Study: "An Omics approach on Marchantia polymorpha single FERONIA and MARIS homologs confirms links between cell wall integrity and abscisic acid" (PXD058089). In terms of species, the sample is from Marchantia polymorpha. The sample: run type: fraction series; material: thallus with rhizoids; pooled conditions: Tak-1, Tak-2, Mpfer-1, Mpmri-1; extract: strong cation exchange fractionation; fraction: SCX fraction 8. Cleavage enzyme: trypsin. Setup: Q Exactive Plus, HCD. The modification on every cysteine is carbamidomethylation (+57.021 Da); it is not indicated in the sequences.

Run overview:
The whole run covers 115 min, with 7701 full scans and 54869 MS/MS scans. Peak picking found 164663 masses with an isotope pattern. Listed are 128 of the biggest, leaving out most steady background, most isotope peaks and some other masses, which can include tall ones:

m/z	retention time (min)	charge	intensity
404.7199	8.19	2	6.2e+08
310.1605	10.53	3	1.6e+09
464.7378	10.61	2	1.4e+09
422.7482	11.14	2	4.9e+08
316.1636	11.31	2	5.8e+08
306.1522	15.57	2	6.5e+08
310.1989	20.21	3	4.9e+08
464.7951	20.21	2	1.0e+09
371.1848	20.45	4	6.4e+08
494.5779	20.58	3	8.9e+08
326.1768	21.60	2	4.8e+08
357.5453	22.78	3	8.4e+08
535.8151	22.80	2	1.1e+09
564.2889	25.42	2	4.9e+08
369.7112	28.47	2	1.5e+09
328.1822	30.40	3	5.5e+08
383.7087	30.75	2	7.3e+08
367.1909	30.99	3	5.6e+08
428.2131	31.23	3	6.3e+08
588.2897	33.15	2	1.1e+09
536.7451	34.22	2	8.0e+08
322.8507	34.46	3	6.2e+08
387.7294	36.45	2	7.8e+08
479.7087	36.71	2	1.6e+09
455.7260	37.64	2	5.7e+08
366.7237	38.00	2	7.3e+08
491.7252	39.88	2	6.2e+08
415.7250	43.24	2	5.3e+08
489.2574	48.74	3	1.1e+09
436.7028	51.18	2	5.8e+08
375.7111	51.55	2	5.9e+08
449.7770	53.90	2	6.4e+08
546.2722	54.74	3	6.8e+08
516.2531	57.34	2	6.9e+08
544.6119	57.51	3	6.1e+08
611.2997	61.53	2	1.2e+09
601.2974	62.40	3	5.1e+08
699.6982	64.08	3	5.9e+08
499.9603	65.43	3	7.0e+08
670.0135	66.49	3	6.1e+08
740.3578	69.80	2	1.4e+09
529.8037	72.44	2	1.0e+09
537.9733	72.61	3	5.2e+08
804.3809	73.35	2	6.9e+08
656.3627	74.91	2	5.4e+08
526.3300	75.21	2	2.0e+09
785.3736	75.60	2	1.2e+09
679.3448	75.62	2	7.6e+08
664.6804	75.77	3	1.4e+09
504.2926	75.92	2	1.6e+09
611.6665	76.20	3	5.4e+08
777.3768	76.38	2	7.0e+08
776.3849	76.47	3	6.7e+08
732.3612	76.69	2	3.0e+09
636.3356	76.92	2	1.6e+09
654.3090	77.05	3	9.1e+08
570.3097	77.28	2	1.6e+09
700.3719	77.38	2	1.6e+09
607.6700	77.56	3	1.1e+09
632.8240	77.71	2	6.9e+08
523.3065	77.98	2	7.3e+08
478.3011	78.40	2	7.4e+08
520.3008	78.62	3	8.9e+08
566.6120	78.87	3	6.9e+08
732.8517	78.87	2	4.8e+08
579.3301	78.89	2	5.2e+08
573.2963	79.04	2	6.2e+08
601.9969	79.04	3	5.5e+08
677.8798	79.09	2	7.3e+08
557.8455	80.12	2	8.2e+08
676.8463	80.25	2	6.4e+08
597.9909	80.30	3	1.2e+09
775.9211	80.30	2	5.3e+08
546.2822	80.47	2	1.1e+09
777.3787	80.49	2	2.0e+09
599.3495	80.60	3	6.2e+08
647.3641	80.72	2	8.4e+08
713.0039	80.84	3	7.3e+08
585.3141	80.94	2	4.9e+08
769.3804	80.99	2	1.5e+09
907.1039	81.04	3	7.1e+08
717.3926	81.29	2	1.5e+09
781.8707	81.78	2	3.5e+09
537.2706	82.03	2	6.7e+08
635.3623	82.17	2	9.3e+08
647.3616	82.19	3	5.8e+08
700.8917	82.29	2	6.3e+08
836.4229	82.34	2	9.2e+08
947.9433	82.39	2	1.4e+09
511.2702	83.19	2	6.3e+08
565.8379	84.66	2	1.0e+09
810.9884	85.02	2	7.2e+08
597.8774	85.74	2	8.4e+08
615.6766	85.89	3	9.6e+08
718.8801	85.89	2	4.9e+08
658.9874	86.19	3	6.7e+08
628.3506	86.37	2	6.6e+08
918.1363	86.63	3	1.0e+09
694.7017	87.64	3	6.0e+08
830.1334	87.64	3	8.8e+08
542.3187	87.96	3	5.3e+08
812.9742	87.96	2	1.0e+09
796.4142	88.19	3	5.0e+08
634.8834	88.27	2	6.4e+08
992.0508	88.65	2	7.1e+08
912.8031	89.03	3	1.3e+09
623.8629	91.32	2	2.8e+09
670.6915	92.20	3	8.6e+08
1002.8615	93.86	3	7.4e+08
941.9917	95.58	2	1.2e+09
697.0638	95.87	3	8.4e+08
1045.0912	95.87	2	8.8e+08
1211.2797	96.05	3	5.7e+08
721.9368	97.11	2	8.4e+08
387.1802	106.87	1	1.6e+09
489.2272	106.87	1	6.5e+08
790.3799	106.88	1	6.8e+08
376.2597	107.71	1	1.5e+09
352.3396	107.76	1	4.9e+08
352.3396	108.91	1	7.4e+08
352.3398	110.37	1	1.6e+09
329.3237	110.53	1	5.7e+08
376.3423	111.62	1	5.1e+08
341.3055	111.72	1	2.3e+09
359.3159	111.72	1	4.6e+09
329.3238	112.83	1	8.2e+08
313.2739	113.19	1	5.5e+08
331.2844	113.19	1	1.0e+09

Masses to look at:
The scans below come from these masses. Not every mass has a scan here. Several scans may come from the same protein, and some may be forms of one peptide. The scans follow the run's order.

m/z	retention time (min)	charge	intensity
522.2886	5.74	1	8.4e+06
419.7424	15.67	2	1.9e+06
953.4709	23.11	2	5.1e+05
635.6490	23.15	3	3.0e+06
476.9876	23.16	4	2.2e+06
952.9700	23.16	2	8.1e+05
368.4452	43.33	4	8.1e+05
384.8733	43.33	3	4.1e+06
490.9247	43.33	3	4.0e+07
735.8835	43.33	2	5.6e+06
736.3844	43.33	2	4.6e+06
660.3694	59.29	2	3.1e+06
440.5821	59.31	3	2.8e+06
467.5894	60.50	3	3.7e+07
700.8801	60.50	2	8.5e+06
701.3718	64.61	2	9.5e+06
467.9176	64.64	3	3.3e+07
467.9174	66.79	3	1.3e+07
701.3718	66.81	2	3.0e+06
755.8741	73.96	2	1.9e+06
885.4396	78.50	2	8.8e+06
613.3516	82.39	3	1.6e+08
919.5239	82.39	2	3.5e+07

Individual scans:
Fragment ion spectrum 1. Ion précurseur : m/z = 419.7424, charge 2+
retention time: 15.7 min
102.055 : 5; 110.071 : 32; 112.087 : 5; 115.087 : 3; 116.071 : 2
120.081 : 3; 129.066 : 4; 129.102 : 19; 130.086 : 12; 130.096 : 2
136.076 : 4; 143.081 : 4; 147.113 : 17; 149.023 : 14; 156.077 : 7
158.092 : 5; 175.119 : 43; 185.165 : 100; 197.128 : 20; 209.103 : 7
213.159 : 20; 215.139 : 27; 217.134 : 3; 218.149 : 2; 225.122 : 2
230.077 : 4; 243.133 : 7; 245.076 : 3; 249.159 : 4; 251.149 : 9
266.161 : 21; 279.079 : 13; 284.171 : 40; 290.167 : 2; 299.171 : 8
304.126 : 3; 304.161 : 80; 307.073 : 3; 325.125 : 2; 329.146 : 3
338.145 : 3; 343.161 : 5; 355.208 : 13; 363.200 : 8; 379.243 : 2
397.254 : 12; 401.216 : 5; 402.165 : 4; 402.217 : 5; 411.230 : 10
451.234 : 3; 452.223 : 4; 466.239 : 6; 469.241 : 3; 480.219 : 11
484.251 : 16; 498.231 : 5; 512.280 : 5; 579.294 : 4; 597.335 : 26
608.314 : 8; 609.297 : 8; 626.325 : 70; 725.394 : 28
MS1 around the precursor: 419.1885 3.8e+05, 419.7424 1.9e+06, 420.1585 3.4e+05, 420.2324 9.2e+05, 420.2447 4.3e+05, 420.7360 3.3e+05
Assignment: LVNDIHK (confidence 99%)
Protein: ATP-dependent 6-phosphofructokinase (PFK, A0A176W1R0)
Peak assignments:
110.071	Imm-H
129.102	y1-H2O
130.086	y1-NH3
147.113	y1
185.165	a2
213.159	b2
230.077	internal-ND
251.149	internal-IH
266.161	y2-H2O
284.171	y2
329.146	internal-VND
343.161	internal-NDI
363.200	y6^2
379.243	y3-H2O
397.254	y3
411.230	p-NH3^2
480.219	internal-NDIH
512.280	y4
608.314	y5-H2O
609.297	y5-NH3
626.325	y5
725.394	y6

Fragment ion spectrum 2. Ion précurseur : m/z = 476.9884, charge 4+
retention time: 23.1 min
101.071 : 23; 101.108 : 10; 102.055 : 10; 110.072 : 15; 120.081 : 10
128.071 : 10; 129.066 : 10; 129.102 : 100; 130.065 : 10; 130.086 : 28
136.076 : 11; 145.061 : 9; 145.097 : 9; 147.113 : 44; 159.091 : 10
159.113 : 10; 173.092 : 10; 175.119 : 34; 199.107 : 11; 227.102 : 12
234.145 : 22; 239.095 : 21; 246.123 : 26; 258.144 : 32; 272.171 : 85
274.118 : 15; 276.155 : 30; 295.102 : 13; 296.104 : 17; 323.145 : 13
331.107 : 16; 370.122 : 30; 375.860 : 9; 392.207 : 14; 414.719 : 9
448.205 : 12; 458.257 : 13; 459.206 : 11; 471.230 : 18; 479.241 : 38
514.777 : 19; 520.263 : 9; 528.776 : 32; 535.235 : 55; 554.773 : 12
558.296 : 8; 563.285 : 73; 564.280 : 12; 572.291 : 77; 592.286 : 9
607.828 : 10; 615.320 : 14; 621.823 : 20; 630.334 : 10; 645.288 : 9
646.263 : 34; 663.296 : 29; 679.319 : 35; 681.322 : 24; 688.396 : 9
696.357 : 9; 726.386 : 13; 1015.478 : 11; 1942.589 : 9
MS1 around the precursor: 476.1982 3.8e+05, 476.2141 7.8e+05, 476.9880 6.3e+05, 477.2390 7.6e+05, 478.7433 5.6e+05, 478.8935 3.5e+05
Assignment: KTNGGVRDEVSVQSGDEK (confidence 99%)
Protein: ATP-dependent 6-phosphofructokinase (PFK, A0A176W1R0)
Peak assignments:
101.071	Imm-Q
101.108	a1
102.055	Imm-E
129.102	y1-H2O
130.086	y1-NH3
145.061	internal-SG
147.113	y1
258.144	y2-H2O
276.155	y2
323.145	y6-H2O^2
414.719	b8^2
448.205	y4
479.241	b9^2
520.263	b10-NH3^2
528.776	b10^2
535.235	y5
563.285	b11-H2O^2
572.291	b11^2
621.823	b12^2
645.288	y6-H2O
646.263	y6-NH3
663.296	y6

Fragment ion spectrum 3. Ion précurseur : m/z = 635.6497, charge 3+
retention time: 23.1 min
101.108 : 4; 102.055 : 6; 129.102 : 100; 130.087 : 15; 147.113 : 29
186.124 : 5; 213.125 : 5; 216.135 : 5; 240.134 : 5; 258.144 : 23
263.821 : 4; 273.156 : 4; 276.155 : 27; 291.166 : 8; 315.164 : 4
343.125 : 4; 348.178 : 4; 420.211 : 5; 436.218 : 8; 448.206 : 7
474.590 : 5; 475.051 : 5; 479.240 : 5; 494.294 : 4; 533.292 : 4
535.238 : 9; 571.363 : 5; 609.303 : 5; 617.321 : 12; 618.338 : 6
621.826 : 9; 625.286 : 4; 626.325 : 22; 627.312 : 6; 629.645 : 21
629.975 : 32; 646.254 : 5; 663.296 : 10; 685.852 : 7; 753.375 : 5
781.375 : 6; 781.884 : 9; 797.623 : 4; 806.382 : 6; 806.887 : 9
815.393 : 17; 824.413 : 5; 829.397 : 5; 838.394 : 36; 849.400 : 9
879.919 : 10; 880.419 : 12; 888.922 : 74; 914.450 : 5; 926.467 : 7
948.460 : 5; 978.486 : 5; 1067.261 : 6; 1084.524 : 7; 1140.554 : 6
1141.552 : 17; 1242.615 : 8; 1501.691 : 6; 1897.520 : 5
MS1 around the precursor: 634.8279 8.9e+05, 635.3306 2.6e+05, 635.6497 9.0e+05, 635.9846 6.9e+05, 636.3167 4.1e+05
The same neutral mass as scan 2, in a different charge state and at about the same time. Shared peaks include that scan's b9^2, b12^2, y1, y2, y4, y5 and y6.
Assignment: KTNGGVRDEVSVQSGDEK (confidence 99%)
Protein: ATP-dependent 6-phosphofructokinase (PFK, A0A176W1R0)
Peak assignments:
101.108	a1
102.055	Imm-E
129.102	y1-H2O
130.087	y1-NH3
147.113	y1
213.125	b2-NH3
258.144	y2-H2O
276.155	y2
315.164	internal-SVQ
448.206	y4
479.240	b9^2
535.238	y5
621.826	b12^2
629.645	p-H2O^3
629.975	p-NH3^3
663.296	y6
685.852	b13^2
781.375	y15^2
806.382	b16-H2O^2
806.887	b16-NH3^2
815.393	b16^2
829.397	y16-H2O^2
838.394	y16^2
849.400	y8
879.919	b17^2
880.419	y17-NH3^2
888.922	y17^2
948.460	y9
Another precursor seems to contribute: KGSATAGYLEGSK, 2+, precursor 634.83. Ions: b2 186.124, b3 273.156, y3 291.166, y4 420.211, y5 533.292, y7 753.375, y8 824.413, b10 978.486, y12 1140.554

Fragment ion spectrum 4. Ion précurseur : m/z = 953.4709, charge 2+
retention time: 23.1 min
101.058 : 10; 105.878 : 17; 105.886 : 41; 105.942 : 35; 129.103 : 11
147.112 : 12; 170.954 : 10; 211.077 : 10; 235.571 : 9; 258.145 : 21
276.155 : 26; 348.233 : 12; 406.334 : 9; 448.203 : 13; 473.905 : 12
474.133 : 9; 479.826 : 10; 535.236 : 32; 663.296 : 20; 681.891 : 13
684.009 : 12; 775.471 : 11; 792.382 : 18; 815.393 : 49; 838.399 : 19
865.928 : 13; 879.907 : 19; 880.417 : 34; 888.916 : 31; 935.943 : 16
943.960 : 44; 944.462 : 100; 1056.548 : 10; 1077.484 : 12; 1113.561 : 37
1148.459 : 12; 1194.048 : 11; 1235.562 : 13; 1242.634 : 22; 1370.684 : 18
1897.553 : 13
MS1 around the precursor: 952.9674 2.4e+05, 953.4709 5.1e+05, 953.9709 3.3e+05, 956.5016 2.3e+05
Assignment: KTNGGVRDEVSVQSGDEK picked at isotope +1 (confidence 90%)
Protein: ATP-dependent 6-phosphofructokinase (PFK, A0A176W1R0)
Peak assignments:
129.103	y1-H2O
147.112	y1
258.145	y2-H2O
276.155	y2
448.203	y4
535.236	y5
663.296	y6
815.393	b16^2
838.399	y16^2
879.907	b17^2
880.417	y17-NH3^2
888.916	y17^2
943.960	p-H2O^2
944.462	p-NH3^2
1056.548	b10
1242.634	b12
1370.684	b13

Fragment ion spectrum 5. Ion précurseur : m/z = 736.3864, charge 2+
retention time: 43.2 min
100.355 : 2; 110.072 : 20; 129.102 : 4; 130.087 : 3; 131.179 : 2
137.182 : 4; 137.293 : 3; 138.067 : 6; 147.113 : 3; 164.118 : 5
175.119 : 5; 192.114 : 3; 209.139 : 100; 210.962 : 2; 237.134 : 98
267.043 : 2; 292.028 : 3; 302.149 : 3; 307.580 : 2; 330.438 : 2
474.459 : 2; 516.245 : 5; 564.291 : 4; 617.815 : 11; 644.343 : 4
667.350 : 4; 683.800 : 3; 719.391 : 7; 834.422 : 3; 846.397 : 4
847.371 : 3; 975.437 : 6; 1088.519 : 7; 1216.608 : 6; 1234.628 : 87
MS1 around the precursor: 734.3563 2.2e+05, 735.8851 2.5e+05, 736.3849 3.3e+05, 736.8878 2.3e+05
Assignment: HVPGFVDKSDELK picked at isotope +1 (confidence 75%); or something unlisted (confidence 25%)
Protein: peptidylprolyl isomerase (AXG93_1406s1220, A0A176W0D8), if the peptide is right
Peak assignments:
110.072	Imm-H
129.102	y1-H2O
130.087	y1-NH3
147.113	y1
209.139	a2
237.134	b2
302.149	internal-PGF
516.245	internal-PGFVD
617.815	y11^2
644.343	internal-PGFVDK
667.350	y12^2
719.391	y6
834.422	y7
1216.608	y11-H2O
1234.628	y11

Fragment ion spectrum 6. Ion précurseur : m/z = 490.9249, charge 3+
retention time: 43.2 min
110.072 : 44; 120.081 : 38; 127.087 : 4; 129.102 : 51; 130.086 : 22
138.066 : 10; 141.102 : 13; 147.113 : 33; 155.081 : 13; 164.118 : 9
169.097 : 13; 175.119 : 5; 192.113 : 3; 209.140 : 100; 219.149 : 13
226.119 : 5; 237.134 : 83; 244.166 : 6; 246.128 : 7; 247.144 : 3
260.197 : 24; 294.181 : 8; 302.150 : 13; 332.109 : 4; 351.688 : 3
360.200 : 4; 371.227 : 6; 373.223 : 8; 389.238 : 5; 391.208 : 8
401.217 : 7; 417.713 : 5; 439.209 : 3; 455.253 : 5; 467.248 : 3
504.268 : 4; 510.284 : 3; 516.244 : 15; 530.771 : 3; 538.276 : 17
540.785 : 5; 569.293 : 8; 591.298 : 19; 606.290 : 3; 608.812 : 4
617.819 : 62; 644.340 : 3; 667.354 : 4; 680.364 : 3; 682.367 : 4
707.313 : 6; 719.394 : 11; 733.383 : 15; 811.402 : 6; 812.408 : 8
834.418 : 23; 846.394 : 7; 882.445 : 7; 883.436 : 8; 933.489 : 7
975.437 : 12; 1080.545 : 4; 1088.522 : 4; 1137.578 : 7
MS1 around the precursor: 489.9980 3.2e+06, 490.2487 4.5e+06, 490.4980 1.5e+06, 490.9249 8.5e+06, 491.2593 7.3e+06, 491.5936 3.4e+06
Assignment: HVPGFVDKSDELK (confidence 99%)
Protein: peptidylprolyl isomerase (AXG93_1406s1220, A0A176W0D8)
Peak assignments:
110.072	Imm-H
120.081	Imm-F
127.087	internal-PG-CO
129.102	y1-H2O
130.086	y1-NH3
147.113	y1
155.081	internal-PG
209.140	a2
219.149	internal-FV-CO
237.134	b2
247.144	internal-FV
260.197	y2
302.150	internal-PGF
332.109	internal-SDE
351.688	y6-NH3^2
360.200	y6^2
371.227	y3-H2O
389.238	y3
391.208	b4
401.217	internal-VPGF
417.713	y7^2
467.248	y8^2
504.268	y4
510.284	a5
516.244	internal-PGFVD
538.276	b5
540.785	y9^2
569.293	y10^2
591.298	y5
606.290	b11^2
608.812	y11-H2O^2
617.819	y11^2
644.340	internal-PGFVDK
667.354	y12^2
719.394	y6
834.418	y7
933.489	y8
1137.578	y10

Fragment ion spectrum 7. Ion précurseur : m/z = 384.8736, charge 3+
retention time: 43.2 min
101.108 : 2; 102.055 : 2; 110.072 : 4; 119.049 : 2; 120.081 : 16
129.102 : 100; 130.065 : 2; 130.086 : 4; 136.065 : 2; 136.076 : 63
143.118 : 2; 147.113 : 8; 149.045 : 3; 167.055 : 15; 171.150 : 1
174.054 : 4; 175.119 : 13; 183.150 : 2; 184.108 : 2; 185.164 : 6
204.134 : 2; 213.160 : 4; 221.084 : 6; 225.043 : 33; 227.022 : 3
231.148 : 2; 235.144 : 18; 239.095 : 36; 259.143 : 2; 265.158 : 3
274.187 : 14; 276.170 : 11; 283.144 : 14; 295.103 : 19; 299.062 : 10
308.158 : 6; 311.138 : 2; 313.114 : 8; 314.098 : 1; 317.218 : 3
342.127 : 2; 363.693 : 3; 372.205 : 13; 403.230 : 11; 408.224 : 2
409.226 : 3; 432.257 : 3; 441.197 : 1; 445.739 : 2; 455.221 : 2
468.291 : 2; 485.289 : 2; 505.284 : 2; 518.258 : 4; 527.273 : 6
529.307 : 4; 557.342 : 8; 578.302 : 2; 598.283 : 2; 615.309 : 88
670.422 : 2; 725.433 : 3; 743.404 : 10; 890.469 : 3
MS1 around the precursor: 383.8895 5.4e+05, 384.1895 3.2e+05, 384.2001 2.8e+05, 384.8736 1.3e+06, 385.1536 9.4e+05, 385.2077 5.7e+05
Assignment: VYFKPDEVR (confidence 99%)
Protein: ATP-dependent 6-phosphofructokinase (PFK, A0A176W1R0)
Peak assignments:
101.108	Imm-K
102.055	Imm-E
120.081	Imm-F
136.076	Imm-Y
175.119	y1
235.144	a2
274.187	y2
276.170	internal-FK
283.144	internal-YF-CO
308.158	y5^2
311.138	internal-YF
342.127	internal-PDE
363.693	y6-NH3^2
372.205	y6^2
403.230	y3
441.197	internal-PDEV
445.739	y7^2
518.258	y4
527.273	y8^2
598.283	y5-NH3
615.309	y5
743.404	y6
890.469	y7

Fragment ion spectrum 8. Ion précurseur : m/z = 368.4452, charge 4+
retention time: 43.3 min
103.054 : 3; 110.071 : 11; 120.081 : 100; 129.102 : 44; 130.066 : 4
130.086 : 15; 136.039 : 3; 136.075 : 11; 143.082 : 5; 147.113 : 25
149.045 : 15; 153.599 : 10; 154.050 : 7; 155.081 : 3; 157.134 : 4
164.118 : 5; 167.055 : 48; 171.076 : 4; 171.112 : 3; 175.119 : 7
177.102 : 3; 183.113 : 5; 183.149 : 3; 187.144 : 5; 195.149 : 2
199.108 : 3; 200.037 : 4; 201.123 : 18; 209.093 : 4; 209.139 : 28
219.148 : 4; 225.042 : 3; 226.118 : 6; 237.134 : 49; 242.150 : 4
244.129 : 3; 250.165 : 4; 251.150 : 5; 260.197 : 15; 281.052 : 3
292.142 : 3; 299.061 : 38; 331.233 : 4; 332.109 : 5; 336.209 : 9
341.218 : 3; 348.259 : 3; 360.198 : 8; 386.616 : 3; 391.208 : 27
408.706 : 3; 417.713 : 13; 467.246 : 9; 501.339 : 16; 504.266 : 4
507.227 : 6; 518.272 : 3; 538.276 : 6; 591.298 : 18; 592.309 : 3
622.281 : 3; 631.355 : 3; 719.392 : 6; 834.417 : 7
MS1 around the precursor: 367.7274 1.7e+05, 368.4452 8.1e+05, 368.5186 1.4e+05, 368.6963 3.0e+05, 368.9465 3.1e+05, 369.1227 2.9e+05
The same neutral mass as scan 6, in a different charge state and at about the same time. The peaks in common include scan 6's y2, y4, y5, y6, y6^2, y7, y7^2 and y8^2.
Assignment: HVPGFVDKSDELK (confidence 99%)
Protein: peptidylprolyl isomerase (AXG93_1406s1220, A0A176W0D8)
Peak assignments:
110.071	Imm-H
120.081	Imm-F
129.102	y1-H2O
130.086	y1-NH3
147.113	y1
155.081	internal-PG
209.139	a2
237.134	b2
244.129	internal-DK
260.197	y2
332.109	internal-SDE
360.198	y6^2
391.208	b4
408.706	y7-H2O^2
417.713	y7^2
467.246	y8^2
504.266	y4
538.276	b5
591.298	y5
719.392	y6
834.417	y7

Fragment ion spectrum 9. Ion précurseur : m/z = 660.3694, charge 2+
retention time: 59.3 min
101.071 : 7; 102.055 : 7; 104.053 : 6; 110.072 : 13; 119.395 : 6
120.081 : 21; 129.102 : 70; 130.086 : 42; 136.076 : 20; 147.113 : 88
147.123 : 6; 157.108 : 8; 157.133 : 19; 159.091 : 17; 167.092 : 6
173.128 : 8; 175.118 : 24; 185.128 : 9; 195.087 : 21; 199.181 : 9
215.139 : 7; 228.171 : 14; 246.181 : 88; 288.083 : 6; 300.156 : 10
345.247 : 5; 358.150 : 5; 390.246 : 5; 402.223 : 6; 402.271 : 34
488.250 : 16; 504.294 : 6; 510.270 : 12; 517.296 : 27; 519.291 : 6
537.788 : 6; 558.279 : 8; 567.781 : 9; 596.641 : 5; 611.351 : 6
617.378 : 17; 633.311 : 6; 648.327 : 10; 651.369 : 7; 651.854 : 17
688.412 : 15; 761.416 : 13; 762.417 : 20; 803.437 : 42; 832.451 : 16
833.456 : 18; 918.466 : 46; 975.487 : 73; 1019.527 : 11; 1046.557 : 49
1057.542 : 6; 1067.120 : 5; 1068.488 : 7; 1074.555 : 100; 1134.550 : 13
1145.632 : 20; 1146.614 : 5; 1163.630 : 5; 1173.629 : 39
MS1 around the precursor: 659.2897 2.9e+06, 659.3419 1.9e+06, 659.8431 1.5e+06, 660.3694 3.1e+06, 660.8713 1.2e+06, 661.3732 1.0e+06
Assignment: RYALLADDGVVK (confidence 99%)
Protein: peptidylprolyl isomerase (AXG93_1406s1220, A0A176W0D8)
Peak assignments:
129.102	y1-H2O
130.086	y1-NH3
136.076	Imm-Y
147.113	y1
228.171	y2-H2O
246.181	y2
288.083	internal-DDG
345.247	y3
402.223	b7^2
402.271	y4
488.250	b9^2
504.294	b4
517.296	y5
537.788	b10^2
617.378	b5
651.369	p-H2O^2
651.854	p-NH3^2
688.412	b6
803.437	b7
918.466	b8
975.487	b9
1046.557	a10
1074.555	b10
1145.632	a11
1146.614	y11-NH3
1163.630	y11
1173.629	b11
Another precursor seems to contribute: ALDWAIEESKR, 2+, precursor 659.34. Ions: y1 175.118, b2 185.128, b3 300.156, y3 390.246, y4 519.291, y5 648.327, y6 761.416, y7 832.451

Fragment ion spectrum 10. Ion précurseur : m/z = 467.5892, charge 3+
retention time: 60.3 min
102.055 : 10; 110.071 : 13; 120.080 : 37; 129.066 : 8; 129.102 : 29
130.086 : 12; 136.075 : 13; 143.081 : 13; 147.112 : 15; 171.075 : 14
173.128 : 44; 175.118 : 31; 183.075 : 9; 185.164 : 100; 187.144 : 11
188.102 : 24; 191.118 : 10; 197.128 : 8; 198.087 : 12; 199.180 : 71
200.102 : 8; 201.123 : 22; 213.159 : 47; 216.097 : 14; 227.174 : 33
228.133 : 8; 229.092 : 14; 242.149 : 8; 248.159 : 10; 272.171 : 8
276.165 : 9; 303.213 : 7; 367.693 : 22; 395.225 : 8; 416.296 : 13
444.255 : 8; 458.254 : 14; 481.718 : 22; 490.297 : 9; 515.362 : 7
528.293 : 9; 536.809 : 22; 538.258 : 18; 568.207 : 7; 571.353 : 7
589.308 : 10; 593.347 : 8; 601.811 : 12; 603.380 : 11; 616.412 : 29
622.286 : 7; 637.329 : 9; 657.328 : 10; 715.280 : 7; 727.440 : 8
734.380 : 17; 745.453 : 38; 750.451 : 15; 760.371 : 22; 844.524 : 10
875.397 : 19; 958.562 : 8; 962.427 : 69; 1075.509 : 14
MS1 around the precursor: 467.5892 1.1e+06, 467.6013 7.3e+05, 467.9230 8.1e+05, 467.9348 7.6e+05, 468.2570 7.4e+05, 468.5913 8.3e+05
Assignment: VLLLSDGNGHFTK (confidence 99%)
Protein: peptidylprolyl isomerase (AXG93_1406s1220, A0A176W0D8)
Peak assignments:
110.071	Imm-H
120.080	Imm-F
129.102	y1-H2O
130.086	y1-NH3
147.112	y1
185.164	a2
213.159	b2
229.092	internal-GNG
248.159	y2
395.225	y3
481.718	y9^2
538.258	y10^2
589.308	y5
760.371	y7
875.397	y8
962.427	y9
1075.509	y10

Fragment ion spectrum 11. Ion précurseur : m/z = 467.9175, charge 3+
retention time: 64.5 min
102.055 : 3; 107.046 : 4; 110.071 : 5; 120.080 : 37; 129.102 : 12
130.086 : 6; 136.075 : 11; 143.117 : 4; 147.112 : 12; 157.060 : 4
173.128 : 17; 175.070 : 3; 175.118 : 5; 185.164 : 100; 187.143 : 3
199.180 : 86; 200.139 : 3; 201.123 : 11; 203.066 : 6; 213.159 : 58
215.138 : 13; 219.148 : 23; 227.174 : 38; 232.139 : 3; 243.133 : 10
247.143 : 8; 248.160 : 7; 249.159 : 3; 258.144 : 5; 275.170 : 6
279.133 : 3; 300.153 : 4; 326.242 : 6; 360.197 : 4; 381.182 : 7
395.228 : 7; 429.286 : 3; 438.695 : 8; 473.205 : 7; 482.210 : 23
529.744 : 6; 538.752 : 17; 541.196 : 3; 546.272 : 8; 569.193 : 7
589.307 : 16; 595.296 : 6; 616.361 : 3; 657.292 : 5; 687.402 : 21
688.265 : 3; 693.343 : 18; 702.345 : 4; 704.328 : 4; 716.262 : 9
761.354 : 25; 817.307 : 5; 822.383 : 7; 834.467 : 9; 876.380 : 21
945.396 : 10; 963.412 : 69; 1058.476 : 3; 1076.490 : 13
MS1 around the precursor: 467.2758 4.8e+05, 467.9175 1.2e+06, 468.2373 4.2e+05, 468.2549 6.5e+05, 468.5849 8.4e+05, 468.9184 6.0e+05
Against scan 10, the neutral mass is about 0.98 Da heavier. Shared peaks include that scan's b2, y1, y2, y3 and y5. Shifted by that mass, divided by the ion's charge: that scan's y7 to 761.354, y8 to 876.380, y9 to 963.412, y9^2 to 482.210, y10 to 1076.490.
Assignment: VLLLSDGN[Deamidated]GHFTK (confidence 99%)
Protein: peptidylprolyl isomerase (AXG93_1406s1220, A0A176W0D8)
Peak assignments:
110.071	Imm-H
120.080	Imm-F
129.102	y1-H2O
130.086	y1-NH3
147.112	y1
173.128	internal-LS-CO
175.070	internal-SD-CO
185.164	a2
199.180	internal-LL-CO
201.123	internal-LS
203.066	internal-SD
213.159	b2
227.174	internal-LL
248.160	y2
326.242	b3
381.182	y7^2
395.228	y3
438.695	y8^2
473.205	y9-H2O^2
482.210	y9^2
529.744	y10-H2O^2
538.752	y10^2
589.307	y5
595.296	y11^2
704.328	y6
761.354	y7
876.380	y8
945.396	y9-H2O
963.412	y9
1058.476	y10-H2O
1076.490	y10

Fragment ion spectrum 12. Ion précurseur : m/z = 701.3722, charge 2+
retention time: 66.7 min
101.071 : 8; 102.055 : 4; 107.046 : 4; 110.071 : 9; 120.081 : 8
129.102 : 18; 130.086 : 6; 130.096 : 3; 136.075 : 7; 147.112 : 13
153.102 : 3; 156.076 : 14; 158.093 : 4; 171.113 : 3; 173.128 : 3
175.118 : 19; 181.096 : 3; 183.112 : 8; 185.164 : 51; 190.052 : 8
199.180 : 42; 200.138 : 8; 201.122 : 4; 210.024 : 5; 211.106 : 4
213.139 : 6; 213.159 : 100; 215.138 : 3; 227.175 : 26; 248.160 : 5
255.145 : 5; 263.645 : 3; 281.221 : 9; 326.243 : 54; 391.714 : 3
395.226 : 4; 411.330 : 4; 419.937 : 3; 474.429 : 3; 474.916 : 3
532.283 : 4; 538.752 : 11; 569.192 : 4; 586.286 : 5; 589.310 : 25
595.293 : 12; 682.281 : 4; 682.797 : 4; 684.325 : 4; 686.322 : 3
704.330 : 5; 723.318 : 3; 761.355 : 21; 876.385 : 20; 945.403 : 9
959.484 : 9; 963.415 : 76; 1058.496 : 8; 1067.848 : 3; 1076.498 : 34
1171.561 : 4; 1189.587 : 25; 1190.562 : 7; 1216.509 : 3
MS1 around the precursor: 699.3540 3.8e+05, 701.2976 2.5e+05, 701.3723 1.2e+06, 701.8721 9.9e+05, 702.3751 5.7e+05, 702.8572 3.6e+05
Same neutral mass as scan 11, at another charge, but 2 min later. Shared peaks include scan 11's y5, y6, y7, y8, y9, y10, y10^2 and y11^2.
Assignment: VLLLSDGN[Deamidated]GHFTK (confidence 99%)
Protein: peptidylprolyl isomerase (AXG93_1406s1220, A0A176W0D8)
Peak assignments:
110.071	Imm-H
120.081	Imm-F
129.102	y1-H2O
130.086	y1-NH3
147.112	y1
173.128	internal-LS-CO
183.112	internal-LS-H2O
185.164	a2
199.180	internal-LL-CO
201.122	internal-LS
213.159	b2
227.175	internal-LL
248.160	y2
326.243	b3
395.226	y3
532.283	y4
538.752	y10^2
586.286	y11-H2O^2
589.310	y5
595.293	y11^2
686.322	y6-H2O
704.330	y6
761.355	y7
876.385	y8
945.403	y9-H2O
963.415	y9
1058.496	y10-H2O
1076.498	y10
1171.561	y11-H2O
1189.587	y11

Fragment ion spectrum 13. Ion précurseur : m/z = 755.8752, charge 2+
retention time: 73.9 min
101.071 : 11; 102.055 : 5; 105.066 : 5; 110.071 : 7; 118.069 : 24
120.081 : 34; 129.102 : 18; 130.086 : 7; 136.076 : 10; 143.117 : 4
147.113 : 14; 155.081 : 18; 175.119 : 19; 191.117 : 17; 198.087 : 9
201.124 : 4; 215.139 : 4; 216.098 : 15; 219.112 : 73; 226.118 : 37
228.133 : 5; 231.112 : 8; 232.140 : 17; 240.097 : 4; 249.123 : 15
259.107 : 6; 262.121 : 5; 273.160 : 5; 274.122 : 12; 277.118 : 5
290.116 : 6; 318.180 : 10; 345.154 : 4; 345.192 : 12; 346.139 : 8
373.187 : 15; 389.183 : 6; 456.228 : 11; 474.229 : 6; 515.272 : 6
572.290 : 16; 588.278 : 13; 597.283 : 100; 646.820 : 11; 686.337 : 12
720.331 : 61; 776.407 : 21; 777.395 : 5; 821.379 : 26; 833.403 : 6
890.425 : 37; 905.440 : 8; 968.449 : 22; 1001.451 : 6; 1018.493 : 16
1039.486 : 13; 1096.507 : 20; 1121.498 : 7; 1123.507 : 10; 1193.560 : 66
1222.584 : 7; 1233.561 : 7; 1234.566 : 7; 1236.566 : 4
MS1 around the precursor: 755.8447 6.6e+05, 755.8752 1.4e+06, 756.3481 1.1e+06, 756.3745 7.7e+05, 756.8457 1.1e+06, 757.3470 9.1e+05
Assignment: FAVPGAFTPTCSQK (confidence 99%)
Protein: peptidylprolyl isomerase (AXG93_1406s1220, A0A176W0D8)
Peak assignments:
101.071	Imm-Q
120.081	Imm-F
129.102	y1-H2O
130.086	y1-NH3
147.113	y1
155.081	internal-PG
191.117	a2
198.087	internal-SQ-H2O
216.098	internal-SQ
219.112	b2
226.118	internal-PGA
231.112	internal-FT-H2O
249.123	internal-FT
318.180	b3
373.187	internal-PGAF
588.278	y11-H2O^2
597.283	y11^2
646.820	y12^2
720.331	y6
821.379	y7
968.449	y8
1039.486	y9
1096.507	y10
1193.560	y11
1236.566	b12

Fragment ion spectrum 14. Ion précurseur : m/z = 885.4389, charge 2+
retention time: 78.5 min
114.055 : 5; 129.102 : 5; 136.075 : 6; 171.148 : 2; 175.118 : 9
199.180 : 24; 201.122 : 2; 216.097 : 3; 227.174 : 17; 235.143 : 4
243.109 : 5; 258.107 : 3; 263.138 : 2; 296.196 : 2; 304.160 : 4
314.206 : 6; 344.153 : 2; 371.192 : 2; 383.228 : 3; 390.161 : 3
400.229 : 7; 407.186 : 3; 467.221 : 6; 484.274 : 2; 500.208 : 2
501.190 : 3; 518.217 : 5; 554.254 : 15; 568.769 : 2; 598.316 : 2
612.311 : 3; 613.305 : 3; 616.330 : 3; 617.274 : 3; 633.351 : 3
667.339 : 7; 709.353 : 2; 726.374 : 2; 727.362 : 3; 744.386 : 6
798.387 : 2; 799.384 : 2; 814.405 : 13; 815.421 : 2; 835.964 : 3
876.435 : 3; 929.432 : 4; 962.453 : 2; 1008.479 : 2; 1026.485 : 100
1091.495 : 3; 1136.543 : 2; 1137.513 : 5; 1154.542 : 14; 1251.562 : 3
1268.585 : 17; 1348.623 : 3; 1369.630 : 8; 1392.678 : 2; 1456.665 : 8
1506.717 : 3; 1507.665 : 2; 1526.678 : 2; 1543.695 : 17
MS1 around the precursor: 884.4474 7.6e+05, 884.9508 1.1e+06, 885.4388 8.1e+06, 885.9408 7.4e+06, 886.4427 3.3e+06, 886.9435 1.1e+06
Assignment: LLSSTNQPDFLSYER (confidence 99%)
Protein: ATP-dependent 6-phosphofructokinase (PFK, A0A176W1R0)
Peak assignments:
136.075	Imm-Y
175.118	y1
199.180	a2
201.122	internal-LS
216.097	internal-TN
227.174	b2
243.109	internal-NQ
296.196	b3-H2O
304.160	y2
314.206	b3
344.153	internal-TNQ
383.228	b4-H2O
390.161	internal-SSTN
467.221	y3
484.274	b5-H2O
554.254	y4
568.769	y9-H2O^2
598.316	b6-H2O
616.330	b6
667.339	y5
726.374	b7-H2O
727.362	b7-NH3
744.386	b7
814.405	y6
876.435	p-H2O^2
929.432	y7
1008.479	y8-H2O
1026.485	y8
1136.543	y9-H2O
1137.513	y9-NH3
1154.542	y9
1251.562	y10-NH3
1268.585	y10
1369.630	y11
1456.665	y12
1526.678	y13-NH3
1543.695	y13

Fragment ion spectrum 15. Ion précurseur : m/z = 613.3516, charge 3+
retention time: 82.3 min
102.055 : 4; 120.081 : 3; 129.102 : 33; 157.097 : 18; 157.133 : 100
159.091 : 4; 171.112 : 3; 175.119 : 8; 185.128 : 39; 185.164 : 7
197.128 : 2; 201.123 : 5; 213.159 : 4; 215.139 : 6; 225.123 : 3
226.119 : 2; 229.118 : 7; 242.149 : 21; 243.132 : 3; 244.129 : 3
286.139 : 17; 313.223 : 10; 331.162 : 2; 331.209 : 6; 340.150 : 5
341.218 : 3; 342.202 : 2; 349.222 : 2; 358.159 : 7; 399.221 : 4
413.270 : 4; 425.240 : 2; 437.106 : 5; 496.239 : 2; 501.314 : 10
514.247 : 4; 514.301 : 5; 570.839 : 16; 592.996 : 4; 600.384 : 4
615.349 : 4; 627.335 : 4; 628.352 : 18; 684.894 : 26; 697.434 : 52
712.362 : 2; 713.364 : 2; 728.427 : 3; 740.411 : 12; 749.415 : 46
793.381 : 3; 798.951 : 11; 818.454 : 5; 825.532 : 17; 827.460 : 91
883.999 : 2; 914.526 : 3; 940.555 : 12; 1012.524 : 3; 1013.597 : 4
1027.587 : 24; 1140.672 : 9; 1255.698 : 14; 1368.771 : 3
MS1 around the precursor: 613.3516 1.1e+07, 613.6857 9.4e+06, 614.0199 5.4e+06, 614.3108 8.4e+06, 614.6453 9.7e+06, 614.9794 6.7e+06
Assignment: ALGVELDLSDKPVGLGVR (confidence 99%)
Protein: peptidylprolyl isomerase (AXG93_1406s1220, A0A176W0D8)
Peak assignments:
102.055	Imm-E
129.102	internal-GV-CO
157.097	internal-GV
157.133	a2
171.112	internal-LG
175.119	y1
185.128	b2
197.128	internal-PV
201.123	internal-LS
215.139	internal-EL-CO
225.123	internal-EL-H2O
229.118	internal-VE
242.149	b3
243.132	internal-EL
244.129	internal-DK
286.139	internal-GVE
313.223	a4
331.162	internal-SDK
331.209	y3
340.150	internal-ELD-H2O
341.218	b4
342.202	internal-VEL
349.222	y7^2
358.159	internal-ELD
399.221	internal-LGVE
413.270	y8^2
501.314	y5
514.301	y10^2
570.839	y11^2
600.384	y6
628.352	y12^2
684.894	y13^2
697.434	y7
740.411	y14-H2O^2
749.415	y14^2
798.951	y15^2
818.454	y16-H2O^2
825.532	y8
827.460	y16^2
883.999	y17^2
940.555	y9
1027.587	y10
1140.672	y11
1255.698	y12
1368.771	y13

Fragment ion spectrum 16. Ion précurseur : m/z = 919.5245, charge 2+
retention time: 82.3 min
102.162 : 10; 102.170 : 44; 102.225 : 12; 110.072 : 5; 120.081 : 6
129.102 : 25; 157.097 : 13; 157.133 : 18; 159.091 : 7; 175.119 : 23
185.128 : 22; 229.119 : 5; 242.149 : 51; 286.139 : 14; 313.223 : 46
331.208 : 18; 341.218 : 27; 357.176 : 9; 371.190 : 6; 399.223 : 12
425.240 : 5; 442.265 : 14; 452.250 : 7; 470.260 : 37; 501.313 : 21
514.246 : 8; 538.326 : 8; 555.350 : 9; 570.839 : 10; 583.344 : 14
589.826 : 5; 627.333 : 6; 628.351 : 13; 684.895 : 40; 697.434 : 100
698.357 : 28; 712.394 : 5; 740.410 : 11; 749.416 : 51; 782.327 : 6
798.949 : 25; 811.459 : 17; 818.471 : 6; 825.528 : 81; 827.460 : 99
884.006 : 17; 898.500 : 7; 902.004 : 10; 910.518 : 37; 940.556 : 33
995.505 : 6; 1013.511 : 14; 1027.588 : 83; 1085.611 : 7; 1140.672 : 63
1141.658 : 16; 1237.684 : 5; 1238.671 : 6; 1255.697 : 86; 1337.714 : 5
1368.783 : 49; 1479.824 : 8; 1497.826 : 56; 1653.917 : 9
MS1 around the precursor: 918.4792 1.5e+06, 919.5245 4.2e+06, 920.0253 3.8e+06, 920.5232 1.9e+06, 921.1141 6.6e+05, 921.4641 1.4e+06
Same neutral mass as scan 15, at another charge and at about the same time. Shared peaks include scan 15's y12, y12^2, y13, y13^2, y14^2, y15^2, y16^2 and y17^2.
Assignment: ALGVELDLSDKPVGLGVR (confidence 99%)
Protein: peptidylprolyl isomerase (AXG93_1406s1220, A0A176W0D8)
Peak assignments:
129.102	internal-GV-CO
157.097	internal-GV
157.133	a2
175.119	y1
185.128	b2
229.119	internal-VE
242.149	b3
286.139	internal-GVE
313.223	a4
331.208	y3
341.218	b4
399.223	internal-LGVE
442.265	a5
452.250	b5-H2O
470.260	b5
501.313	y5
555.350	a6
570.839	y11^2
583.344	b6
628.351	y12^2
684.895	y13^2
697.434	y7
740.410	y14-H2O^2
749.416	y14^2
798.949	y15^2
811.459	b8
825.528	y8
827.460	y16^2
884.006	y17^2
910.518	p-H2O^2
940.556	y9
995.505	b10-H2O
1013.511	b10
1027.588	y10
1140.672	y11
1237.684	y12-H2O
1238.671	b12
1255.697	y12
1368.783	y13
1479.824	y14-H2O
1497.826	y14
1653.917	y16

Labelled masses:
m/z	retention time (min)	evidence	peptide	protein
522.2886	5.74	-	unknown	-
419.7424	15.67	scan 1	LVNDIHK	PFK
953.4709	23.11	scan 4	KTNGGVRDEVSVQSGDEK picked at isotope +1	PFK
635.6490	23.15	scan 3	KTNGGVRDEVSVQSGDEK	PFK
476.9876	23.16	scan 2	KTNGGVRDEVSVQSGDEK	PFK
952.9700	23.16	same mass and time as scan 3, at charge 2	KTNGGVRDEVSVQSGDEK	PFK
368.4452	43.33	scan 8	HVPGFVDKSDELK	peptidylprolyl isomerase (A0A176W0D8)
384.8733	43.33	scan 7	VYFKPDEVR	PFK
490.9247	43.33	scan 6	HVPGFVDKSDELK	peptidylprolyl isomerase (A0A176W0D8)
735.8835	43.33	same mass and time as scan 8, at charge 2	HVPGFVDKSDELK	peptidylprolyl isomerase (A0A176W0D8)
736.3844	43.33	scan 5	HVPGFVDKSDELK picked at isotope +1 (uncertain)	peptidylprolyl isomerase (A0A176W0D8), if the peptide is right
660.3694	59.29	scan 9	RYALLADDGVVK	peptidylprolyl isomerase (A0A176W0D8)
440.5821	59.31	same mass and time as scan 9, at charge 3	RYALLADDGVVK	peptidylprolyl isomerase (A0A176W0D8)
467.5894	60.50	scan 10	VLLLSDGNGHFTK	peptidylprolyl isomerase (A0A176W0D8)
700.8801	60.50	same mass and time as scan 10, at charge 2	VLLLSDGNGHFTK	peptidylprolyl isomerase (A0A176W0D8)
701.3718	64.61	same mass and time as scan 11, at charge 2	VLLLSDGN[Deamidated]GHFTK	peptidylprolyl isomerase (A0A176W0D8)
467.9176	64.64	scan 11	VLLLSDGN[Deamidated]GHFTK	peptidylprolyl isomerase (A0A176W0D8)
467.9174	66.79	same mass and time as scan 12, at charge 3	VLLLSDGN[Deamidated]GHFTK	peptidylprolyl isomerase (A0A176W0D8)
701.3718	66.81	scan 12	VLLLSDGN[Deamidated]GHFTK	peptidylprolyl isomerase (A0A176W0D8)
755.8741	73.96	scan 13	FAVPGAFTPTCSQK	peptidylprolyl isomerase (A0A176W0D8)
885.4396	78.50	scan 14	LLSSTNQPDFLSYER	PFK
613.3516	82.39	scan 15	ALGVELDLSDKPVGLGVR	peptidylprolyl isomerase (A0A176W0D8)
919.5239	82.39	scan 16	ALGVELDLSDKPVGLGVR	peptidylprolyl isomerase (A0A176W0D8)

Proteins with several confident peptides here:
- Scans 1, 2, 3, 4, 7 and 14: 4 peptides of ATP-dependent 6-phosphofructokinase (PFK, A0A176W1R0). These scans cover residues 176-184, 239-245, 532-546 and 578-595 of its 690 residues.
- Scans 6, 8, 9, 10, 11, 12, 13, 15 and 16: 5 peptides of peptidylprolyl isomerase (AXG93_1406s1220, A0A176W0D8). These scans cover residues 188-214, 245-275 and 278-289 of its 427 residues. Scan 5 may belong here too.